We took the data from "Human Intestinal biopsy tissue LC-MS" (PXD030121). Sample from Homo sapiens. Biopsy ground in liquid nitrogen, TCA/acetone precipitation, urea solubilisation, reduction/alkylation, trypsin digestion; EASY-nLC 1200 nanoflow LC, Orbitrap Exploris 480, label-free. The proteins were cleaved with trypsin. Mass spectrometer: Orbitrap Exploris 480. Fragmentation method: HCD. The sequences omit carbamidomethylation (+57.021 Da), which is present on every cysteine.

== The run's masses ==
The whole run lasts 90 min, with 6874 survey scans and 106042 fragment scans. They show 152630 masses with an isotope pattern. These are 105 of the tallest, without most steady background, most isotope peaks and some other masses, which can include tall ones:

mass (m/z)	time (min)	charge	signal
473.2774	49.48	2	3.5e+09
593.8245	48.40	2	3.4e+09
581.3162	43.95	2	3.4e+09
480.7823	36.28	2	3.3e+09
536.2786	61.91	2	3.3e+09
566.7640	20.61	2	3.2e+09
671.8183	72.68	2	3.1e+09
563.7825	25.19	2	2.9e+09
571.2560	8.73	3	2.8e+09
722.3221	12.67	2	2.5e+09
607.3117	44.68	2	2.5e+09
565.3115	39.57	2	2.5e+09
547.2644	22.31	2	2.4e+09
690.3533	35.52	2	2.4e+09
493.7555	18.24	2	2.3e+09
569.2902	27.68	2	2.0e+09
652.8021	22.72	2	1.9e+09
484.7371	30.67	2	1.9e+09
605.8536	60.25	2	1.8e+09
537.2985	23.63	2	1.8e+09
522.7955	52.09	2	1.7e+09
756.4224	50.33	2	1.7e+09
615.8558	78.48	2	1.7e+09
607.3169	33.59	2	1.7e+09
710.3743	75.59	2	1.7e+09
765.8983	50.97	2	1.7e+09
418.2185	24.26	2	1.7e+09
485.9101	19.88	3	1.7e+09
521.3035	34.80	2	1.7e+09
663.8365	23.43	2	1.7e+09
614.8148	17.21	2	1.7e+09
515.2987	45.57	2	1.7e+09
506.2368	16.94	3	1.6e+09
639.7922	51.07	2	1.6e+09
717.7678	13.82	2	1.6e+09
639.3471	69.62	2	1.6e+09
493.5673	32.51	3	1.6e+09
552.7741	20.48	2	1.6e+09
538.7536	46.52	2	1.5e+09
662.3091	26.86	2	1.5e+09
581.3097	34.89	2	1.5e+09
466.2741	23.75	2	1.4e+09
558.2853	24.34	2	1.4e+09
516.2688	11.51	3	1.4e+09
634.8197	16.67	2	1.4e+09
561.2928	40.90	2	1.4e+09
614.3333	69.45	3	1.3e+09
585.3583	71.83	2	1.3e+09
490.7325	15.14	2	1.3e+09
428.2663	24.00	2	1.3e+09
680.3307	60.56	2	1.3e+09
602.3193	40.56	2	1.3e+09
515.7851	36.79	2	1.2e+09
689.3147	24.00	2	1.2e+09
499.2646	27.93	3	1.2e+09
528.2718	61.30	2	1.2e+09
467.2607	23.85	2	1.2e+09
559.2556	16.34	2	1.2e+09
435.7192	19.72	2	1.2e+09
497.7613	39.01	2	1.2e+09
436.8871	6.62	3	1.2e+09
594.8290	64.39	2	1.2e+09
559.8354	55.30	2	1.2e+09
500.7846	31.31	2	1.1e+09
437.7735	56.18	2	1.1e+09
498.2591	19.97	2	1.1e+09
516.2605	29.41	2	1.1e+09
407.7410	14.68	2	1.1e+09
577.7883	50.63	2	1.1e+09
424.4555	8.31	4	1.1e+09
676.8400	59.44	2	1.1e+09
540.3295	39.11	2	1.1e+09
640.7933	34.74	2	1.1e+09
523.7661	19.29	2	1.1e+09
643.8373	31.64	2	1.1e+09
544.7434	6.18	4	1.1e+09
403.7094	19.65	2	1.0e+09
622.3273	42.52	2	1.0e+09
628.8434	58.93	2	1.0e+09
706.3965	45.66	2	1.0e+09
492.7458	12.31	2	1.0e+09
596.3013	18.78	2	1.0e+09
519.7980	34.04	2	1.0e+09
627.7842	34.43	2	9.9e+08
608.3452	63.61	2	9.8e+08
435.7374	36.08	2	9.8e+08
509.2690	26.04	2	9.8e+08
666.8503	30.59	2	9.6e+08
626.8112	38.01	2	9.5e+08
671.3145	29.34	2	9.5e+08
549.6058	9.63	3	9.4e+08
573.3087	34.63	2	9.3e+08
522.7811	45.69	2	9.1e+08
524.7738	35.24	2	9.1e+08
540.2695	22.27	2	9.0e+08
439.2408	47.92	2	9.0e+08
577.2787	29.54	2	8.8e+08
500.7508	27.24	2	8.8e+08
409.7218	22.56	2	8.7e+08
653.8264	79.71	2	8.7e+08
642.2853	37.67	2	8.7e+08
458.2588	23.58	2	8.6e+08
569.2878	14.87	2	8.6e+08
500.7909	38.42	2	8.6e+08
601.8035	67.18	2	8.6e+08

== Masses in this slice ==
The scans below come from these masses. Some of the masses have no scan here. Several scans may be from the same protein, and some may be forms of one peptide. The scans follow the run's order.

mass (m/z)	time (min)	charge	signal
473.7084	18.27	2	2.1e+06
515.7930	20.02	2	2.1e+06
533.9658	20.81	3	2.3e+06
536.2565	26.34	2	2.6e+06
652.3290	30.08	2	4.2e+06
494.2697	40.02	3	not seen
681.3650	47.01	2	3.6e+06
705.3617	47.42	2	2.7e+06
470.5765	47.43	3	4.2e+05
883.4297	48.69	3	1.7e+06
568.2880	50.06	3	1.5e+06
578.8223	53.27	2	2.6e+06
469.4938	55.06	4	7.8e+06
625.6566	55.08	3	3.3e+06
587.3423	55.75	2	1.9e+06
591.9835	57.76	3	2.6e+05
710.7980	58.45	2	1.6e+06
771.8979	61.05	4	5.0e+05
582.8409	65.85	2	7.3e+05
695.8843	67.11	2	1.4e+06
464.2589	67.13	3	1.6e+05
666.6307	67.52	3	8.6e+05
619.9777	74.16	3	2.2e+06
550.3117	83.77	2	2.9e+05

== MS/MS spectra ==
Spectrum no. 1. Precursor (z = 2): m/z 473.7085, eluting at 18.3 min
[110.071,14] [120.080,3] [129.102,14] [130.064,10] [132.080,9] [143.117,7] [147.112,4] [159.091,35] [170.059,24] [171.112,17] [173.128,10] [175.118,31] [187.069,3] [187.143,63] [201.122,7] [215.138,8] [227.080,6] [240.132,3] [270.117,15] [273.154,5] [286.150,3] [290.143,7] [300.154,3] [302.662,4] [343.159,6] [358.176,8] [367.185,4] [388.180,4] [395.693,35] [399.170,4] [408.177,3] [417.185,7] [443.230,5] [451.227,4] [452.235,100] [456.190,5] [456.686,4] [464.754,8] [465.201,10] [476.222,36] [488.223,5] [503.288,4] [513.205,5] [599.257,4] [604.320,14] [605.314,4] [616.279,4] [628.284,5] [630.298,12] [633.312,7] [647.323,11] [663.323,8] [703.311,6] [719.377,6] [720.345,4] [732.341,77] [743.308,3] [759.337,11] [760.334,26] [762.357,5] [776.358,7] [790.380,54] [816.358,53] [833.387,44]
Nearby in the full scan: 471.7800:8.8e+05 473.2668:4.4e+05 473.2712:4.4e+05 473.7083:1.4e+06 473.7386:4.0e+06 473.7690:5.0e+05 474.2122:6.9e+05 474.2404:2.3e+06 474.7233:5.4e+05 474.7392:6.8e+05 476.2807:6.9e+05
Labelled peaks: immonium H at 110.071, immonium F at 120.080, immonium W at 159.091, y(2) at 270.117, b(7)-NH3++ at 399.170, y(3) at 417.185, y(4) at 488.223, b(5)-NH3 at 513.205, y(5)-NH3 at 599.257, y(5) at 616.279, y(6) at 703.311, y(7)-NH3 at 743.308, y(7) at 760.334
First choice: WGSQAFHN (secure, 98%)
Source protein: Cytoplasmic aconitate hydratase (ACO1, P21399)

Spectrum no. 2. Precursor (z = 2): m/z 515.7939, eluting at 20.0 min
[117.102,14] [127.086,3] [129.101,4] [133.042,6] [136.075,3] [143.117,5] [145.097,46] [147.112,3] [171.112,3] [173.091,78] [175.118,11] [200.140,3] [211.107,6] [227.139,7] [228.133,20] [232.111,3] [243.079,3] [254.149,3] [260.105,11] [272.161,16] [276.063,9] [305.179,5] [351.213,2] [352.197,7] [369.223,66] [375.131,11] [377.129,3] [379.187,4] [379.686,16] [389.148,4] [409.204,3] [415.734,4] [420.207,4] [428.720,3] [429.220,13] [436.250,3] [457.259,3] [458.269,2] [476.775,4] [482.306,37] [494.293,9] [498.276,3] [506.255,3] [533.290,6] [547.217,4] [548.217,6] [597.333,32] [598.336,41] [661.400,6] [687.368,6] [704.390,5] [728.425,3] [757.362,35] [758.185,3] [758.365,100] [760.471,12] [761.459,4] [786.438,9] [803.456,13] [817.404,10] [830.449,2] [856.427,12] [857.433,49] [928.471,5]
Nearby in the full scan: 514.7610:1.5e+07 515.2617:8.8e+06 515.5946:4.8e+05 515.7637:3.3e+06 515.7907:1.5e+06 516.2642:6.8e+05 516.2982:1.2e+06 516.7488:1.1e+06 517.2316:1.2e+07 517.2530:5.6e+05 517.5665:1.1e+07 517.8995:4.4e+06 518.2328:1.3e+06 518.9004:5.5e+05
Labelled peaks: y(1)-H2O at 129.101, y(1) at 147.112, a(2) at 200.140, b(2)-NH3 at 211.107, b(2) at 228.133, y(3) at 305.179, y(4) at 420.207, y(8)-H2O++ at 457.259, y(5) at 533.290, y(6)-NH3 at 687.368, y(6) at 704.390, y(7)-NH3 at 786.438, y(7) at 803.456
First choice: VQVK(carb)LDTGK (uncertain, 40%)
Source protein: Cytoplasmic aconitate hydratase (ACO1, P21399), if the peptide is right

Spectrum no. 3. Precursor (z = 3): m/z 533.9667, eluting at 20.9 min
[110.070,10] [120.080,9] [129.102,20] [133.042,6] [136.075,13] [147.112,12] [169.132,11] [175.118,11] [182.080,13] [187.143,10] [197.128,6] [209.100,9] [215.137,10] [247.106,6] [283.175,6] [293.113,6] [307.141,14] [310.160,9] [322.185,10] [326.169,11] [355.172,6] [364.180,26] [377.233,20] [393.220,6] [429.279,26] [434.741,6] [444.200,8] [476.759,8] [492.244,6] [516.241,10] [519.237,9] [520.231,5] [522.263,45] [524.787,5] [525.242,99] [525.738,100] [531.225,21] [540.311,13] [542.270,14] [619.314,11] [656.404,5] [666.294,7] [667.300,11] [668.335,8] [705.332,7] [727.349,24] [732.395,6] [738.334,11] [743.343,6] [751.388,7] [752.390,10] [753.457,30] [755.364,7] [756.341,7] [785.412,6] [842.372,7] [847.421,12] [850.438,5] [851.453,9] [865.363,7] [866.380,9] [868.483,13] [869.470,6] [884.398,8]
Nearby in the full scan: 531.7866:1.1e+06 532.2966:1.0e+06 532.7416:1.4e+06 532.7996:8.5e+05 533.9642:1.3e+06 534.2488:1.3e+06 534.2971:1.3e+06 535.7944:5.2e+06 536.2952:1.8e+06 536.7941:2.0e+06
Labelled peaks: immonium H at 110.070, y(1)-H2O at 129.102, y(1) at 147.112, b(2) at 209.100, internal PGK at 283.175, b(6)++ at 310.160, b(3) at 322.185, internal PLD at 326.169, y(7)++ at 377.233, b(4) at 393.220, y(4) at 429.279, y(8)++ at 434.741, b(5) at 522.263, y(5)-NH3 at 540.311, b(6) at 619.314, y(6) at 656.404, b(7) at 732.395, y(7) at 753.457, b(8) at 847.421, y(8)-NH3 at 851.453, y(8) at 868.483
First choice: AHLAEPLDPVQPGKK (secure, 99%)
Source protein: Cytoplasmic aconitate hydratase (ACO1, P21399)

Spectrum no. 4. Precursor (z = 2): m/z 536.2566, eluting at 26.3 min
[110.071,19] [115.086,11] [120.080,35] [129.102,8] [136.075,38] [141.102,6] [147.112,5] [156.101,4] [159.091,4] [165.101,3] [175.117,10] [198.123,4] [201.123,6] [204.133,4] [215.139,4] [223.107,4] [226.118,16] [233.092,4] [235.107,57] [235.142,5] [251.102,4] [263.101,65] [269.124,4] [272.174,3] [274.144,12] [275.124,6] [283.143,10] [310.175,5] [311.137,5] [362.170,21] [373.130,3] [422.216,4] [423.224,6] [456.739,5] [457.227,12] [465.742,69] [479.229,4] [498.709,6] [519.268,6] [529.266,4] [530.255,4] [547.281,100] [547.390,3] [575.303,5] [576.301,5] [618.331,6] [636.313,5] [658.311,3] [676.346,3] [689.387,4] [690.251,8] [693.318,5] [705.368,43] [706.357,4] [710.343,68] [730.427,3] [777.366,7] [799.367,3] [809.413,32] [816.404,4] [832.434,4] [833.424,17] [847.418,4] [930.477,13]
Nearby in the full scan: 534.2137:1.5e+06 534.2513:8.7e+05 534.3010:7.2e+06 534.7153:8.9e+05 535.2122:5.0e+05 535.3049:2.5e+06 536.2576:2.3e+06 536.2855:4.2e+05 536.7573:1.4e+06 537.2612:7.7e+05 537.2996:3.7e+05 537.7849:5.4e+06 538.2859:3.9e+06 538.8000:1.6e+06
Labelled peaks: immonium F at 120.080, immonium Y at 136.075, y(1) at 175.117, a(2) at 235.107, b(2) at 263.101, y(5)++ at 274.144, b(3) at 362.170, y(5)-H2O at 529.266, y(5)-NH3 at 530.255, y(5) at 547.281, y(6)-NH3 at 693.318, y(6) at 710.343, y(7) at 809.413
First choice: DFVYPSSTR (secure, 99%)
Source protein: Vinexin (SORBS3, O60504)

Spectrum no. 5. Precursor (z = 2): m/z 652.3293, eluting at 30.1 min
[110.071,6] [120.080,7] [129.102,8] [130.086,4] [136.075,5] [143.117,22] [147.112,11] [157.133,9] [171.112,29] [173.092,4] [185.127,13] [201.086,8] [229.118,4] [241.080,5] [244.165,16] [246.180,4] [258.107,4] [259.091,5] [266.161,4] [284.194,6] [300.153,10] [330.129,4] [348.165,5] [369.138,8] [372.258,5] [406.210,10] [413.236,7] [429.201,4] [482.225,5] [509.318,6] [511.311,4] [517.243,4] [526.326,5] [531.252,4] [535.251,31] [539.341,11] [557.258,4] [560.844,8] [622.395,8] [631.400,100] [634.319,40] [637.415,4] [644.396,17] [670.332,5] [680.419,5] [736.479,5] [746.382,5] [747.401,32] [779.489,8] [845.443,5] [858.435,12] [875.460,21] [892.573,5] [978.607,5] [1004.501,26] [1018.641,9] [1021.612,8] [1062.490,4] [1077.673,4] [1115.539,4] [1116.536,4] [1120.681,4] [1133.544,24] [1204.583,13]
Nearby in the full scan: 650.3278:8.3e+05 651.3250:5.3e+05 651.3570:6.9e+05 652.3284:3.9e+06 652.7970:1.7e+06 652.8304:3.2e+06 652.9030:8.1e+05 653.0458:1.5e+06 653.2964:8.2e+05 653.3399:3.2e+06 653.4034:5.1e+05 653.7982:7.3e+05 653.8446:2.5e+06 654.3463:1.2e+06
Labelled peaks: y(1)-H2O at 129.102, y(1)-NH3 at 130.086, a(2) at 143.117, y(1) at 147.112, b(2) at 171.112, internal AE-CO at 173.092, internal AE at 201.086, internal VE at 229.118, internal EE-H2O at 241.080, y(2) at 246.180, internal EQ at 258.107, internal EE at 259.091, b(3) at 300.153, internal AEE at 330.129, y(3) at 406.210, y(4)-H2O at 517.243, y(4) at 535.251, b(5) at 557.258, y(5) at 634.319, b(6) at 670.332, y(6) at 747.401, y(7)-NH3 at 858.435, y(7) at 875.460, y(8) at 1004.501, y(9)-H2O at 1115.539, y(9)-H2O M+1 at 1116.536, y(9) at 1133.544, y(10) at 1204.583
First choice: VAEEQLVECVK (secure, 99%)
Source protein: Plasmalemma vesicle-associated protein (PLVAP, Q9BX97)

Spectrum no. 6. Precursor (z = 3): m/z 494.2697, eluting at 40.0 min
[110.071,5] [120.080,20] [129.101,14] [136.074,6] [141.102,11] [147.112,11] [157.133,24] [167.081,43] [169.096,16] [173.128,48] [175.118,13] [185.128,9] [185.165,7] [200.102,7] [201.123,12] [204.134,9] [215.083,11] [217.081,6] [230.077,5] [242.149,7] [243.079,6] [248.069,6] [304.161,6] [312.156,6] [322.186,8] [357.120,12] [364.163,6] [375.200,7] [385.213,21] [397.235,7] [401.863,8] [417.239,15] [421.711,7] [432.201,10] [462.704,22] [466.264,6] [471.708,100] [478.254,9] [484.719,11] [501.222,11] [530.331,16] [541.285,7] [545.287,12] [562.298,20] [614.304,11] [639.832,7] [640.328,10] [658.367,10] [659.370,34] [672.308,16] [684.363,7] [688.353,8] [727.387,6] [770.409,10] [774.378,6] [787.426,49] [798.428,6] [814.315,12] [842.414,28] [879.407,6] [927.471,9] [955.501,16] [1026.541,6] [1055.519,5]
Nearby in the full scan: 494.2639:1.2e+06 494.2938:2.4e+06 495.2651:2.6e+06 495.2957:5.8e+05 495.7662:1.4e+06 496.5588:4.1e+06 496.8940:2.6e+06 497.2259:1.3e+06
Labelled peaks: immonium H at 110.071, y(1)-H2O at 129.101, y(1) at 147.112, a(2) at 157.133, b(2) at 185.128, y(2) at 204.134, y(3) at 364.163, y(4) at 501.222, y(5) at 614.304, y(11)-H2O++ at 639.832, y(11)-NH3++ at 640.328, y(12)++ at 684.363, y(6) at 727.387, y(7) at 798.428, y(8) at 927.471, y(9) at 1055.519
First choice: IAQLQEALLHCGK (secure, 99%)
Source protein: Microtubule-actin cross-linking factor 1, isoforms 1/2/3/4/5 (MACF1, Q9UPN3)

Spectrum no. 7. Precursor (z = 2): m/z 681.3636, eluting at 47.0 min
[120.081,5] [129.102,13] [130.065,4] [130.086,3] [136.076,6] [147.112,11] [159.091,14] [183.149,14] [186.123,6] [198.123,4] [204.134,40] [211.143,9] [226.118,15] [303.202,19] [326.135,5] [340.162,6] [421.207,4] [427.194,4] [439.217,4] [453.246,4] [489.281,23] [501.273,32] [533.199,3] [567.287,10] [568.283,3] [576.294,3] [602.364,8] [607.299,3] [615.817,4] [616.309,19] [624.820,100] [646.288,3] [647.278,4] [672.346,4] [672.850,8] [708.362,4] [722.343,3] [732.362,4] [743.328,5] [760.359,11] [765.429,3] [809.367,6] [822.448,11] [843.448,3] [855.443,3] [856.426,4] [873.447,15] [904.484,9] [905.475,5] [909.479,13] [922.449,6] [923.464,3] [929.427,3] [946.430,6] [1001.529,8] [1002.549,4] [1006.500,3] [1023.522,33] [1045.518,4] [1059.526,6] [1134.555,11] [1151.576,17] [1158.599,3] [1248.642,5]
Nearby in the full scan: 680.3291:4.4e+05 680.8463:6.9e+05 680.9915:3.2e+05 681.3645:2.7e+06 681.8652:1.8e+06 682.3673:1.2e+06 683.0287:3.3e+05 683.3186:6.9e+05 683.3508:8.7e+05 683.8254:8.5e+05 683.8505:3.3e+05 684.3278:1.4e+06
Labelled peaks: y(1)-H2O at 129.102, y(1)-NH3 at 130.086, immonium Y at 136.076, y(1) at 147.112, immonium W at 159.091, a(2) at 183.149, y(2)-H2O at 186.123, internal PQ-CO at 198.123, y(2) at 204.134, b(2) at 211.143, internal PQ at 226.118, y(3) at 303.202, internal PQN at 340.162, internal SGYI at 421.207, internal PQNS at 427.194, b(4) at 453.246, y(4) at 489.281, y(10)-H2O++ at 567.287, y(10)++ at 576.294, y(5) at 602.364, y(11)-H2O++ at 615.817, y(11)-NH3++ at 616.309, y(11)++ at 624.820, internal PQNSGY at 647.278, precursor-NH3++ at 672.850, a(7) at 732.362, b(7)-NH3 at 743.328, b(7) at 760.359, y(6) at 765.429, y(7) at 822.448, b(8) at 873.447, y(8) at 909.479, y(9)-NH3 at 1006.500, y(9) at 1023.522, b(9) at 1059.526, y(10)-NH3 at 1134.555, y(10) at 1151.576, b(10) at 1158.599, y(11) at 1248.642
First choice: LPQNSGYIWVGK (secure, 99%)
Source protein: Scinderin (SCIN, Q9Y6U3)

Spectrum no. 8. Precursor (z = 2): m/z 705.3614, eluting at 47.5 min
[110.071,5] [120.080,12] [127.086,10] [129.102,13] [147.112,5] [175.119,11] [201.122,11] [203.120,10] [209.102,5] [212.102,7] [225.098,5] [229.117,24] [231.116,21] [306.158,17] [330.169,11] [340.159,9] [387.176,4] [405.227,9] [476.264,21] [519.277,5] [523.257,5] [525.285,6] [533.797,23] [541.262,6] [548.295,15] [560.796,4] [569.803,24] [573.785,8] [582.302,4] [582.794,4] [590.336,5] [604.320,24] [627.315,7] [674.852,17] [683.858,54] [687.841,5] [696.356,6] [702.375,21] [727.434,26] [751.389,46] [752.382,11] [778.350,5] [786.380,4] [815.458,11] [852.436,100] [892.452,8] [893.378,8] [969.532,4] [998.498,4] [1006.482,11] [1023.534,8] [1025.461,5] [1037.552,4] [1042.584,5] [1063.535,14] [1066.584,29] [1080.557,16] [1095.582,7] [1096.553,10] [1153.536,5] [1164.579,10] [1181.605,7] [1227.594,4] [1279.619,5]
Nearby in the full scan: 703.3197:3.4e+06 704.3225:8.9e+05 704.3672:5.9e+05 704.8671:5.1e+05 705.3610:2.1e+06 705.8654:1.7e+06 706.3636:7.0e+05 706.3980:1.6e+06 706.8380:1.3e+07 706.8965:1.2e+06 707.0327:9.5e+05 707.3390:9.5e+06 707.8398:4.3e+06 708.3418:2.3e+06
Labelled peaks: immonium F at 120.080, y(1) at 175.119, a(2) at 201.122, internal VM-CO at 203.120, b(2) at 229.117, internal VM at 231.116, y(2) at 306.158, b(3) at 330.169, y(3) at 405.227, y(4) at 476.264, b(5)-NH3 at 541.262, y(10)-H2O++ at 582.302, y(10)-NH3++ at 582.794, y(5) at 604.320, precursor-H2O++ at 696.356, y(6) at 751.389, y(7) at 852.436, y(8) at 1023.534, y(9)-NH3 at 1063.535, y(9) at 1080.557, y(10)-NH3 at 1164.579, y(10) at 1181.605, y(11)-NH3 at 1279.619
First choice: LDTGK(carb)TFQAVMR (probable, 90%)
Source protein: Cytoplasmic aconitate hydratase (ACO1, P21399)

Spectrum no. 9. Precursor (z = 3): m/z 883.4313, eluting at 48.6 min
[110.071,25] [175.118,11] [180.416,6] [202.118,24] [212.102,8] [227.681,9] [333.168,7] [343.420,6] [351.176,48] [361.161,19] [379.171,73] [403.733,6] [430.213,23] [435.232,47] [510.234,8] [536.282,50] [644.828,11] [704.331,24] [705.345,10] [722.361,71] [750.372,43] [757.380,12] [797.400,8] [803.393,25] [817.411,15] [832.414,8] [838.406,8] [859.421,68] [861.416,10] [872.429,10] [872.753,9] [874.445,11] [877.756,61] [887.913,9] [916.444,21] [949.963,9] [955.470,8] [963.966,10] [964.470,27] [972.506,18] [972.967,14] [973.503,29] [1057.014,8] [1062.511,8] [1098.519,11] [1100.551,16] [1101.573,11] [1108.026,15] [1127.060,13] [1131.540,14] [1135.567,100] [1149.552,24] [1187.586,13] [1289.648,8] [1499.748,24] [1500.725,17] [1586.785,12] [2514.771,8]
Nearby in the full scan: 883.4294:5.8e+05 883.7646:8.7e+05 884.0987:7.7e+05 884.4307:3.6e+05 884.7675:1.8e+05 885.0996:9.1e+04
Labelled peaks: immonium H at 110.071, y(1) at 175.118, internal PN at 212.102, a(4) at 351.176, b(4)-H2O at 361.161, b(4) at 379.171, y(6)++ at 430.213, y(3) at 435.232, y(4) at 536.282, y(10)++ at 644.828, b(7) at 704.331, y(5)-NH3 at 705.345, y(5) at 722.361, y(12)++ at 750.372, b(8) at 817.411, y(6) at 859.421, b(9) at 874.445, precursor-NH3+++ at 877.756, y(15)++ at 887.913, y(16)++ at 916.444, y(7)-NH3 at 955.470, b(19)++ at 963.966, y(17)-NH3++ at 964.470, y(7) at 972.506, y(17)++ at 972.967, b(20)++ at 1057.014, b(11) at 1062.511, b(21)-H2O++ at 1098.519, y(8) at 1100.551, y(20)-NH3++ at 1127.060, b(12)-H2O at 1131.540, y(20)++ at 1135.567, b(12) at 1149.552, y(9) at 1187.586, y(12) at 1499.748, y(13) at 1586.785
First choice: GPSHPLDLGTSSPNTSQIHWTPYR (secure, 99%)
Source protein: Vinexin (SORBS3, O60504)

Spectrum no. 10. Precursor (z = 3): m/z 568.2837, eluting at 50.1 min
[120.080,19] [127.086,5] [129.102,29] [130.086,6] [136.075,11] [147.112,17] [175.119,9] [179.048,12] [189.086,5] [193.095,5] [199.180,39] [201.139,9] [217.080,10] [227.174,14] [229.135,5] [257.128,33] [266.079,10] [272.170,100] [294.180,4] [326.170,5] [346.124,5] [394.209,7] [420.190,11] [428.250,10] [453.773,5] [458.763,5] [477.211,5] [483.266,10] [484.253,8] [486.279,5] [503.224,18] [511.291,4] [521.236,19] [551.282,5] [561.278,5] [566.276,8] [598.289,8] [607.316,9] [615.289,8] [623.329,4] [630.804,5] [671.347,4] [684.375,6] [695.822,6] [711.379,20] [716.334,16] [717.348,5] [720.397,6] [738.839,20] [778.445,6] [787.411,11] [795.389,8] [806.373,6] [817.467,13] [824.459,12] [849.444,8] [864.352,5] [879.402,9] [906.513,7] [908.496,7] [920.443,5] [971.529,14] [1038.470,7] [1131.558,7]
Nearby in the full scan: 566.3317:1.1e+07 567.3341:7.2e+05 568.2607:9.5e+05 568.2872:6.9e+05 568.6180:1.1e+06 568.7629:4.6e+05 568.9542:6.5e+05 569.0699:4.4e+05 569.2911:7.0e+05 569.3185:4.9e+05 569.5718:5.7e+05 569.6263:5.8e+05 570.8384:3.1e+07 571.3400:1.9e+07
Labelled peaks: immonium F at 120.080, y(1)-H2O at 129.102, y(1)-NH3 at 130.086, y(1) at 147.112, a(2) at 199.180, b(2) at 227.174, internal SEE at 346.124, y(5) at 483.266, y(10)++ at 566.276, y(6) at 598.289, y(11)++ at 630.804, y(7) at 711.379, y(13)++ at 738.839, y(14)++ at 795.389, y(8) at 824.459, y(9) at 971.529, y(10) at 1131.558
First choice: LLSEECFILDHGAAK (secure, 99%)
Source protein: Scinderin (SCIN, Q9Y6U3)

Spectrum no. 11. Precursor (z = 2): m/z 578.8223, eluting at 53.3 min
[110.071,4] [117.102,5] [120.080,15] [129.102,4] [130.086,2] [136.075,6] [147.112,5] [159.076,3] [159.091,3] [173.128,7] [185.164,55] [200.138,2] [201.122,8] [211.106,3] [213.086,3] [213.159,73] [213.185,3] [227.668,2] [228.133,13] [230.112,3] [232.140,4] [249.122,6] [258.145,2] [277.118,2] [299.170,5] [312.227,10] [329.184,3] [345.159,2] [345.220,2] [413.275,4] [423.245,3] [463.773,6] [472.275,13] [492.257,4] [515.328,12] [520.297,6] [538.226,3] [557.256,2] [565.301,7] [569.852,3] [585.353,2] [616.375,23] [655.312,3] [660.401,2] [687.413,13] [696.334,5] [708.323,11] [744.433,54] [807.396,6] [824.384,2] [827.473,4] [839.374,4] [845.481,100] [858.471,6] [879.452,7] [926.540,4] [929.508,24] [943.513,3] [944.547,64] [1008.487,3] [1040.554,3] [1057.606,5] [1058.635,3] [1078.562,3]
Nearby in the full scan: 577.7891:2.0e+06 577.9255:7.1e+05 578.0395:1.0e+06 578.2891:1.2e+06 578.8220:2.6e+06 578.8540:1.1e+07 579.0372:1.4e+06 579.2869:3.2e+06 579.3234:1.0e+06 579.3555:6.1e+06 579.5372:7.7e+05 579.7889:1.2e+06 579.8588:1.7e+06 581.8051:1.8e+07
Labelled peaks: y(1)-H2O at 129.102, y(1)-NH3 at 130.086, y(1) at 147.112, a(2) at 200.138, b(2)-NH3 at 211.106, b(2) at 228.133, b(3) at 299.170, y(4) at 472.275, y(5) at 585.353, y(7) at 858.471, y(8) at 929.508
First choice: VQALCLPLDK (probable, 90%)
Source protein: Plasmalemma vesicle-associated protein (PLVAP, Q9BX97)

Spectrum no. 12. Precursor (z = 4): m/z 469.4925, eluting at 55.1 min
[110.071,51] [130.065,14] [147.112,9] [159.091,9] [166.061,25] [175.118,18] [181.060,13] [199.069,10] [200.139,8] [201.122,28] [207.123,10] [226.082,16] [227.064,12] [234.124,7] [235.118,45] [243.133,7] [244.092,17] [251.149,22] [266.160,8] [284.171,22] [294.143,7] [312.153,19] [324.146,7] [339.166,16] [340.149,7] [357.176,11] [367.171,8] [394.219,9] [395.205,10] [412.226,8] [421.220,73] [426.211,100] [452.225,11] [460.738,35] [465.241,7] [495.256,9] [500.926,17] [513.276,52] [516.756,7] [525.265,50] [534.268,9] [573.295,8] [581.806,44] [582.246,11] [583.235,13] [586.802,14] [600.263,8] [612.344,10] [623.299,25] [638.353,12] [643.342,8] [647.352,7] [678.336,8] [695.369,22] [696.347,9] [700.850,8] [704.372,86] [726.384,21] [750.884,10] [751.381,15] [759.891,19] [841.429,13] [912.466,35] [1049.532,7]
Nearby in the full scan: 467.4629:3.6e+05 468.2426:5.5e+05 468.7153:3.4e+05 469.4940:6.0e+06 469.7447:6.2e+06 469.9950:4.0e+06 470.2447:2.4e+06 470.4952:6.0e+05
Labelled peaks: immonium H at 110.071, y(1) at 147.112, immonium W at 159.091, internal VT at 201.122, b(2)-H2O at 226.082, b(2)-NH3 at 227.064, internal IE at 243.133, b(2) at 244.092, internal LH at 251.149, y(2)-H2O at 266.160, y(2) at 284.171, internal HW at 324.146, b(3)-H2O at 339.166, b(3)-NH3 at 340.149, b(3) at 357.176, internal TQH at 367.171, y(3)-H2O at 394.219, y(3)-NH3 at 395.205, y(3) at 412.226, y(4) at 513.276, y(8)-NH3++ at 516.756, y(8)++ at 525.265, y(9)-NH3++ at 573.295, y(9)++ at 581.806, b(5)-H2O at 582.246, b(5)-NH3 at 583.235, b(5) at 600.263, y(5) at 612.344, b(10)-H2O++ at 623.299, y(10)++ at 638.353, y(11)++ at 695.369, y(6) at 726.384, y(12)-H2O++ at 750.884, y(12)-NH3++ at 751.381, y(12)++ at 759.891, y(7) at 912.466, y(8) at 1049.532
First choice: QDIENILHWNVTQHK (secure, 99%)
Source protein: Cytoplasmic aconitate hydratase (ACO1, P21399)

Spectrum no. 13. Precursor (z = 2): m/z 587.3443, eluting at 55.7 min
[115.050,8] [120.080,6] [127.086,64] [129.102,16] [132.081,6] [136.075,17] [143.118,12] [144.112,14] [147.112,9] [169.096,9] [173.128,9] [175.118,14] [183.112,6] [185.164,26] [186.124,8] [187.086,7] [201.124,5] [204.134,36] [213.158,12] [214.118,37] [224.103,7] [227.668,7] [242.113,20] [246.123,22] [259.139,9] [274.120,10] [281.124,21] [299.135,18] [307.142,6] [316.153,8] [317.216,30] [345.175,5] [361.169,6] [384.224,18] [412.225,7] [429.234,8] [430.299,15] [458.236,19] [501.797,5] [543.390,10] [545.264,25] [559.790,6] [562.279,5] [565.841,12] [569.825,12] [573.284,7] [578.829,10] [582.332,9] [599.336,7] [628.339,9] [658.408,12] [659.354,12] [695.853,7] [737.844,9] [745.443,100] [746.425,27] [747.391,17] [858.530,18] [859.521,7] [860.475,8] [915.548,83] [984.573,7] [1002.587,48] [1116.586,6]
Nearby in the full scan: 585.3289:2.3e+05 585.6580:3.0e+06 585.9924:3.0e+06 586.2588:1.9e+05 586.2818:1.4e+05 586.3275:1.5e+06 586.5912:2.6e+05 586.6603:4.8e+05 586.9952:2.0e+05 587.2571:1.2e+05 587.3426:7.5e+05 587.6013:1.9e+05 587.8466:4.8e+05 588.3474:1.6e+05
Labelled peaks: y(1)-H2O at 129.102, a(1) at 144.112, y(1) at 147.112, internal LS-CO at 173.128, internal LS-H2O at 183.112, y(2)-H2O at 186.124, internal LS at 201.124, y(2) at 204.134, b(2)-NH3 at 242.113, b(2) at 259.139, b(3)-NH3 at 299.135, b(6)++ at 316.153, y(3) at 317.216, internal SGLS at 345.175, b(4)-NH3 at 412.225, b(8)++ at 429.234, y(4) at 430.299, y(10)++ at 501.797, y(5) at 543.390, precursor-NH3++ at 578.829, y(6) at 658.408, y(7) at 745.443, y(8) at 858.530, y(9) at 915.548, y(10)-H2O at 984.573, y(10) at 1002.587
First choice: K(carb)SGLSDIILGK (probable, 85%); (carb)-KSGLSDIILGK (outside chance, 5%)
Source protein: Epidermal growth factor receptor substrate 15-like 1 (EPS15L1, Q9UBC2)

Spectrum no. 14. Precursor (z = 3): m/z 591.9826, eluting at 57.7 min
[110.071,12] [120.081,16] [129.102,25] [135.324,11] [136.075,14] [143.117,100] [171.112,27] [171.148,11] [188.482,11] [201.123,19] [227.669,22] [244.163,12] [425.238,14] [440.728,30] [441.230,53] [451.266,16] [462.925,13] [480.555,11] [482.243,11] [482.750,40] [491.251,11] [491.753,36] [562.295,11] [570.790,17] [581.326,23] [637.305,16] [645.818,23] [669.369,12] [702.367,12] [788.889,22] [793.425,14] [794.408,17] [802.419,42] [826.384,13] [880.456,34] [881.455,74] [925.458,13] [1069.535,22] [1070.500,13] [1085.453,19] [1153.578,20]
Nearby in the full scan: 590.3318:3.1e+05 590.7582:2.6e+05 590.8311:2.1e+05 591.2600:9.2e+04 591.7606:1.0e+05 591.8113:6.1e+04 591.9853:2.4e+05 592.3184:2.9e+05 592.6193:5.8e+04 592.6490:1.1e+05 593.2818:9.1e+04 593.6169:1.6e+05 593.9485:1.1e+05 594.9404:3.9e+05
Labelled peaks: immonium H at 110.071, y(1)-H2O at 129.102, immonium Y at 136.075, a(2) at 143.117, b(2) at 171.112, y(4)-NH3++ at 201.123, b(8)++ at 425.238, internal SLLH at 451.266, b(9)++ at 482.750, y(5) at 581.326, y(11)-NH3++ at 637.305, y(11)++ at 645.818, y(12)++ at 702.367, y(14)-H2O++ at 793.425, y(14)++ at 802.419, y(8) at 925.458, y(10) at 1153.578
First choice: GISLLHEVDTQYSALK (probable, 90%)
Source protein: Cerebellar degeneration-related protein 2 (CDR2, Q01850)

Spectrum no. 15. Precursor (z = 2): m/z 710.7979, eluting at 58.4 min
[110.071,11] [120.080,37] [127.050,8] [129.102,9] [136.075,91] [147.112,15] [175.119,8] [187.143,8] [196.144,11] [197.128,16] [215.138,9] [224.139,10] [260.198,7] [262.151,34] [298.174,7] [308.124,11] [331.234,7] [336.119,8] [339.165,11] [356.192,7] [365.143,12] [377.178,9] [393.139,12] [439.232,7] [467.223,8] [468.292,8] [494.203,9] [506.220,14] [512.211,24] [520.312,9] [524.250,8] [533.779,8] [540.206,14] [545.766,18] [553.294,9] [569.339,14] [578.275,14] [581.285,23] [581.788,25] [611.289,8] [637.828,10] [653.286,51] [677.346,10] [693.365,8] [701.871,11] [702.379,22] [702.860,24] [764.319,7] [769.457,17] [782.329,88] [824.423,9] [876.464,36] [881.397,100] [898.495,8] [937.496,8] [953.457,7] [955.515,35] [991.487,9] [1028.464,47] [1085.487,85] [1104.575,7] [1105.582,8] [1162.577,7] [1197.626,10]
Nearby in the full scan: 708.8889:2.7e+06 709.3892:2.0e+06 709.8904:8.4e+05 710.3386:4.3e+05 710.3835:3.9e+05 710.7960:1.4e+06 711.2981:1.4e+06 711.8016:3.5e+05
Labelled peaks: immonium F at 120.080, immonium Y at 136.075, y(1) at 175.119, y(2) at 262.151, a(3) at 308.124, b(3) at 336.119, a(4) at 365.143, y(3) at 377.178, b(4) at 393.139, y(4) at 506.220, a(5) at 512.211, b(5) at 540.206, y(5) at 653.286, y(6)-H2O at 764.319, y(6) at 782.329, y(7) at 881.397, y(8) at 1028.464, y(9) at 1085.487
First choice: N(deam)GYGFVEFEDSR (secure, 98%)
Source protein: Serine/arginine-rich splicing factor 6 (SRSF6, Q13247)

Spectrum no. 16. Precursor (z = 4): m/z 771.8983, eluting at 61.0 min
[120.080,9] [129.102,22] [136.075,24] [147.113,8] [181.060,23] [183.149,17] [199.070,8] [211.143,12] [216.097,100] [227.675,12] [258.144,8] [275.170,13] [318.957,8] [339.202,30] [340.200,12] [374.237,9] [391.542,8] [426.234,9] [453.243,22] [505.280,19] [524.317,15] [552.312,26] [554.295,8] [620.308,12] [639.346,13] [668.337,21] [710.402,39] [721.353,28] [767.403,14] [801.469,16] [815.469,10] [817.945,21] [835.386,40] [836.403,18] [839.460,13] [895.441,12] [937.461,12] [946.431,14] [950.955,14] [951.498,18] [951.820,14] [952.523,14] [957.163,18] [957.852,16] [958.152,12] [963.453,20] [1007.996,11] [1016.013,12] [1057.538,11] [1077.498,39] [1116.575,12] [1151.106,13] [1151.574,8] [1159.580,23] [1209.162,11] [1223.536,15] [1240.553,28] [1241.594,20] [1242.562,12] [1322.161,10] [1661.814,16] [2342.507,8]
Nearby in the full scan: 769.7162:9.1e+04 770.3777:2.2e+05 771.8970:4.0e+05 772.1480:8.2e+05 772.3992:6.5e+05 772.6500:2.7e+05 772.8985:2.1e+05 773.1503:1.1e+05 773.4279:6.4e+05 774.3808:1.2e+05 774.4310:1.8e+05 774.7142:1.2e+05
Labelled peaks: y(1)-H2O at 129.102, immonium Y at 136.075, y(1) at 147.113, internal PL-CO at 183.149, b(2)-NH3 at 199.070, internal PL at 211.143, b(2) at 216.097, y(2)-NH3 at 258.144, y(2) at 275.170, internal QPL at 339.202, internal KPN at 340.200, y(3) at 374.237, b(4) at 426.234, internal PLQN at 453.243, y(4) at 505.280, internal PLQNV at 552.312, b(5) at 554.295, y(5) at 620.308, internal PLQNVS at 639.346, b(6) at 668.337, y(6) at 721.353, b(7) at 767.403, b(15)++ at 817.945, y(7) at 835.386, y(15)++ at 895.441, b(9)-H2O at 937.461, y(8)-NH3 at 946.431, y(16)-NH3++ at 950.955, y(25)+++ at 957.163, y(8) at 963.453, y(17)++ at 1016.013, y(9) at 1077.498, b(20)-H2O++ at 1116.575, y(20)++ at 1159.580, y(10)-NH3 at 1223.536, y(10) at 1240.553, y(14) at 1661.814
First choice: SQPLQNVSTVLQKPNPLYNQNTDMVQK (secure, 99%)
Source protein: Isoform 2 of Clathrin interactor 1 (CLINT1, Q14677-2)

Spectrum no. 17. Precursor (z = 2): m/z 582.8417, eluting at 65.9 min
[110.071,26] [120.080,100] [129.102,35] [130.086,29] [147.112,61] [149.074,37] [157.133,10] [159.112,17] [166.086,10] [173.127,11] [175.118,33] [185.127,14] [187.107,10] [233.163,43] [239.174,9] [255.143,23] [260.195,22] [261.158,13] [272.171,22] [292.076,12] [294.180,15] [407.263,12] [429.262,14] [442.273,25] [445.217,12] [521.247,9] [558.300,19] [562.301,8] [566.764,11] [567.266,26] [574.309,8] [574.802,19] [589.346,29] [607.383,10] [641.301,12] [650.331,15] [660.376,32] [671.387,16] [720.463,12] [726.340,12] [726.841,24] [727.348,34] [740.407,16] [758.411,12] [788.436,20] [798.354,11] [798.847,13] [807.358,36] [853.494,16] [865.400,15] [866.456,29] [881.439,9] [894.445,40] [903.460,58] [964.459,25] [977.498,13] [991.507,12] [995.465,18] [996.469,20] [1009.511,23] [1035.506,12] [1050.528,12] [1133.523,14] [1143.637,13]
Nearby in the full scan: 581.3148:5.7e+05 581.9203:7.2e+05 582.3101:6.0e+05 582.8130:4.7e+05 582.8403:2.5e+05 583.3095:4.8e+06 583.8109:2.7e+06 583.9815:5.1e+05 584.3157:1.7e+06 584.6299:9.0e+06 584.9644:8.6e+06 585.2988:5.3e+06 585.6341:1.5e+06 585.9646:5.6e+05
Labelled peaks: immonium H at 110.071, immonium F at 120.080, y(1)-H2O at 129.102, y(1)-NH3 at 130.086, y(1) at 147.112, y(2) at 294.180, y(3) at 407.263, y(7)++ at 429.262, b(4) at 445.217, b(5) at 558.300, y(5) at 607.383, b(6) at 671.387, y(6) at 720.463, b(7)-H2O at 740.407, b(7) at 758.411, b(8)-H2O at 853.494
First choice: (pyro)-EPVHLLSLFK (favoured, 70%)
Source protein: Scinderin (SCIN, Q9Y6U3), if the peptide is right

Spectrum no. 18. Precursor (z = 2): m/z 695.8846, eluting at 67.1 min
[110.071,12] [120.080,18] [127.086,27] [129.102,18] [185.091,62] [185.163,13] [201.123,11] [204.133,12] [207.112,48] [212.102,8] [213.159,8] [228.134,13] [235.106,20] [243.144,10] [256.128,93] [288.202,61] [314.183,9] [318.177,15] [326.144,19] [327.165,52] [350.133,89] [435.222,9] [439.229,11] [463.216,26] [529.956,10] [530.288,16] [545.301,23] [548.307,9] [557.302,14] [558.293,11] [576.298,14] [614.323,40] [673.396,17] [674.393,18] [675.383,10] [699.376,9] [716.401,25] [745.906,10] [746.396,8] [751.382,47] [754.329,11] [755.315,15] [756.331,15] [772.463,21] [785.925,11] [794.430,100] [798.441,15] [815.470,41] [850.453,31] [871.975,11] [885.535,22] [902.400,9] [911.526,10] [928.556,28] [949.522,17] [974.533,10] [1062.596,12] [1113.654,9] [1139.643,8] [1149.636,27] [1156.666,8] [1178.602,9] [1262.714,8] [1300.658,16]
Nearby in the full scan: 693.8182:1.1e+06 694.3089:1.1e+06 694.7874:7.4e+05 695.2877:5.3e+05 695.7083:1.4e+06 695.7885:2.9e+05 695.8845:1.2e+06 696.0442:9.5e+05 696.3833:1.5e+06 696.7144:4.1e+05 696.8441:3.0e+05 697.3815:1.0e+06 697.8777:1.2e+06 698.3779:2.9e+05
Labelled peaks: immonium F at 120.080, y(1)-H2O at 129.102, y(2) at 204.133, a(2) at 207.112, b(2) at 235.106, y(3) at 318.177, b(3) at 350.133, a(4) at 435.222, b(4) at 463.216, y(5) at 545.301, a(5) at 548.307, b(5)-H2O at 558.293, b(5) at 576.298, b(11)-NH3++ at 614.323, y(6)-NH3 at 699.376, y(6) at 716.401, y(7)-NH3 at 798.441, y(7) at 815.470, y(8)-NH3 at 911.526, y(8) at 928.556, y(10)-NH3 at 1139.643, y(10) at 1156.666
First choice: SFDLLVK(carb)NLNGK (probable, 90%)
Source protein: Calcyclin-binding protein (CACYBP, Q9HB71)

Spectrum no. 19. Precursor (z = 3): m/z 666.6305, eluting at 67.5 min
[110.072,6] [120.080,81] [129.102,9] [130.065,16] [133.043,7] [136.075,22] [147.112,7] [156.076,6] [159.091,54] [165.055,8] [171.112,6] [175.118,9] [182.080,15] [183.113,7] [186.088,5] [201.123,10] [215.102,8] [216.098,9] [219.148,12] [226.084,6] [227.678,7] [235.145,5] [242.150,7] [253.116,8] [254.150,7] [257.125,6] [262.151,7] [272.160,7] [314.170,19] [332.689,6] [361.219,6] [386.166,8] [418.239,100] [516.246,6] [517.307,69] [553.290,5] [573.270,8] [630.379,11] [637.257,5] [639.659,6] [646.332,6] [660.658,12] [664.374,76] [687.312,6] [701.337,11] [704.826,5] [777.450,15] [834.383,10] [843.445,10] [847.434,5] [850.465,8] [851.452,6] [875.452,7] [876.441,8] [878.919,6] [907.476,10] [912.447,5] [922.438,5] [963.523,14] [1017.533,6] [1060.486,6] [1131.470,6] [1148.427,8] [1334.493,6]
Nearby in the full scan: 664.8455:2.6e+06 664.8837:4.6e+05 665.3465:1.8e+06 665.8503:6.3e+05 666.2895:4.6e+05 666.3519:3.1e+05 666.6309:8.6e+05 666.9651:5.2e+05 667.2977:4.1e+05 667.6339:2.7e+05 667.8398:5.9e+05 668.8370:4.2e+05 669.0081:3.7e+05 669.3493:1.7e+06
Labelled peaks: immonium F at 120.080, immonium C(cam) at 133.043, immonium W at 159.091, y(1) at 175.118, b(2) at 215.102, internal QQ at 257.125, y(2) at 262.151, b(3) at 314.170, y(6)++ at 332.689, y(3) at 361.219, y(4) at 418.239, y(5) at 517.307, b(5) at 573.270, y(6) at 664.374, b(6) at 701.337, y(7) at 850.465, y(8) at 907.476, b(10) at 1148.427, b(11) at 1334.493
First choice: VDVMQQCDDGWFVGVSR (secure, 99%)
Source protein: Vinexin (SORBS3, O60504)

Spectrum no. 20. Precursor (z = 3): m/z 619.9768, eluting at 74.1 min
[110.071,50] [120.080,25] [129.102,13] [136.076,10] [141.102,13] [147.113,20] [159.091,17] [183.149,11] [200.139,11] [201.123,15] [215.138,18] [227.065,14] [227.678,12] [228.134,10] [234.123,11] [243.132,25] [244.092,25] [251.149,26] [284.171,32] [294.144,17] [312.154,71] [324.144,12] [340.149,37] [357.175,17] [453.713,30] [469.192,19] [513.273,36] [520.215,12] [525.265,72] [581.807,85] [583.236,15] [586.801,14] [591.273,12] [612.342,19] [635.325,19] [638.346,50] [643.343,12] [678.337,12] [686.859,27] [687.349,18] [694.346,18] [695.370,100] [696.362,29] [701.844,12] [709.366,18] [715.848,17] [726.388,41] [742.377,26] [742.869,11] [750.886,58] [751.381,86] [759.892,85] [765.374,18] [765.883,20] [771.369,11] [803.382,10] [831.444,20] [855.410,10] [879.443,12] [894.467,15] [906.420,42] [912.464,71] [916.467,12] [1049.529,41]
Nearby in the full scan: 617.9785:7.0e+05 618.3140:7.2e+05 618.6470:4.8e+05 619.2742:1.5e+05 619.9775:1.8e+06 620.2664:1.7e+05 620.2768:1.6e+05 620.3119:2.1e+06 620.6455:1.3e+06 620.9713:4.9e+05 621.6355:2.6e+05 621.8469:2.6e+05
Relative to scan 12, this peptide measures about 17.03 Da lighter. The peaks in common include that scan's y(6), y(7), y(8), y(8)++, y(9)++, y(10)++, y(11)++ and y(12)++. Moved by the same mass: that scan's b(2) to 227.065, b(3) to 340.149, b(5) to 583.236.
Labelled peaks: immonium H at 110.071, y(1)-H2O at 129.102, y(1) at 147.113, immonium W at 159.091, internal NI-CO at 200.139, internal VT at 201.123, internal IE-CO at 215.138, b(2) at 227.065, internal NI at 228.134, internal IE at 243.132, internal EN at 244.092, internal LH at 251.149, y(2) at 284.171, a(3) at 312.154, internal HW at 324.144, b(3) at 340.149, internal IEN at 357.175, b(4) at 469.192, y(4) at 513.273, y(8)++ at 525.265, y(9)++ at 581.807, b(5) at 583.236, y(5) at 612.342, y(10)++ at 638.346, y(11)-NH3++ at 686.859, y(11)++ at 695.370, y(6)-NH3 at 709.366, y(6) at 726.388, y(12)-H2O++ at 750.886, y(12)-NH3++ at 751.381, y(12)++ at 759.892, y(7) at 912.464, y(8) at 1049.529
First choice: (pyro)-QDIENILHWNVTQHK (secure, 99%)
Source protein: Cytoplasmic aconitate hydratase (ACO1, P21399)

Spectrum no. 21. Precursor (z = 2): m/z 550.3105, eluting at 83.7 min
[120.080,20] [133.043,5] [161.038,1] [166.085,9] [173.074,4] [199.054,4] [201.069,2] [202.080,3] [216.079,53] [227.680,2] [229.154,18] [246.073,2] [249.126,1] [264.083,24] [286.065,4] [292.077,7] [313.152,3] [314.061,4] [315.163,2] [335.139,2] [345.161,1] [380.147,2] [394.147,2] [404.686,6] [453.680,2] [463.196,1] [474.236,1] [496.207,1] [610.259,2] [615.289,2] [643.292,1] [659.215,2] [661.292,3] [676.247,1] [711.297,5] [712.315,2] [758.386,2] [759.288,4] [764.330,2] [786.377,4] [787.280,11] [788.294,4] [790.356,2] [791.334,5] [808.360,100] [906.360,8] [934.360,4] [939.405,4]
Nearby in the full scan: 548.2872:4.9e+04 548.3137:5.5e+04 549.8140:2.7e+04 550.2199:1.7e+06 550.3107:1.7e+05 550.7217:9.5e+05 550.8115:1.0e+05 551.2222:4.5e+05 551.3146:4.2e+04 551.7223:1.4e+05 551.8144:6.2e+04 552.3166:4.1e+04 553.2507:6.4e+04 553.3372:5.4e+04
Labelled peaks: b(2) at 202.080, y(2) at 229.154, b(3) at 315.163, b(8) at 758.386
First choice: SNLVGMGVIPL (uncertain, 40%)
Source protein: Cytoplasmic aconitate hydratase (ACO1, P21399), if the peptide is right

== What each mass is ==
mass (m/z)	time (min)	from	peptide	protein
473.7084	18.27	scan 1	WGSQAFHN	ACO1
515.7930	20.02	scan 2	VQVK(carb)LDTGK (only a guess)	ACO1, if the peptide is right
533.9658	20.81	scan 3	AHLAEPLDPVQPGKK	ACO1
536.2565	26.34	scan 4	DFVYPSSTR	SORBS3
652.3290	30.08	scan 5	VAEEQLVECVK	PLVAP
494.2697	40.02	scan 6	IAQLQEALLHCGK	MACF1
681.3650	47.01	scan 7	LPQNSGYIWVGK	SCIN
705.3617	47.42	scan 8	LDTGK(carb)TFQAVMR	ACO1
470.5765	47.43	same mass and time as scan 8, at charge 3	LDTGK(carb)TFQAVMR	ACO1
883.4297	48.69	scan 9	GPSHPLDLGTSSPNTSQIHWTPYR	SORBS3
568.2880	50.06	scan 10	LLSEECFILDHGAAK	SCIN
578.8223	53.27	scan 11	VQALCLPLDK	PLVAP
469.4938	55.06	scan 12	QDIENILHWNVTQHK	ACO1
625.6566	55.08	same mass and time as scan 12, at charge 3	QDIENILHWNVTQHK	ACO1
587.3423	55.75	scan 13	K(carb)SGLSDIILGK (site uncertain)	EPS15L1
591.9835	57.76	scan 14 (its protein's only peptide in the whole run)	GISLLHEVDTQYSALK	CDR2 (rests on one peptide)
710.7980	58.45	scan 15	N(deam)GYGFVEFEDSR	SRSF6
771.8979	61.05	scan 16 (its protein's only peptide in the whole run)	SQPLQNVSTVLQKPNPLYNQNTDMVQK	CLINT1 (rests on one peptide)
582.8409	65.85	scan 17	(pyro)-EPVHLLSLFK (uncertain)	SCIN, if the peptide is right
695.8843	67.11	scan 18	SFDLLVK(carb)NLNGK	CACYBP
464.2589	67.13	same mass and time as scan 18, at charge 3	SFDLLVK(carb)NLNGK	CACYBP
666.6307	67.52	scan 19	VDVMQQCDDGWFVGVSR	SORBS3
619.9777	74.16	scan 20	(pyro)-QDIENILHWNVTQHK	ACO1
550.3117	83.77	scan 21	SNLVGMGVIPL (only a guess)	ACO1, if the peptide is right

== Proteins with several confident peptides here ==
- Scans 1, 3, 8, 12 and 20: 4 peptides of Cytoplasmic aconitate hydratase (ACO1, P21399). These scans cover residues 6-20, 58-72, 159-166 and 853-864 of its 889 residues. Scans 2 and 21 may belong here too.
- Scans 4, 9 and 19: 3 peptides of Vinexin (SORBS3, O60504). These scans cover residues 355-363, 595-618 and 639-655 of its 671 residues.
- Scans 5 and 11: 2 peptides of Plasmalemma vesicle-associated protein (PLVAP, Q9BX97). These scans cover residues 192-202 and 221-230 of its 442 residues.
- Scans 7 and 10: 2 peptides of Scinderin (SCIN, Q9Y6U3). These scans cover residues 277-291 and 545-556 of its 715 residues. Scan 17 may belong here too.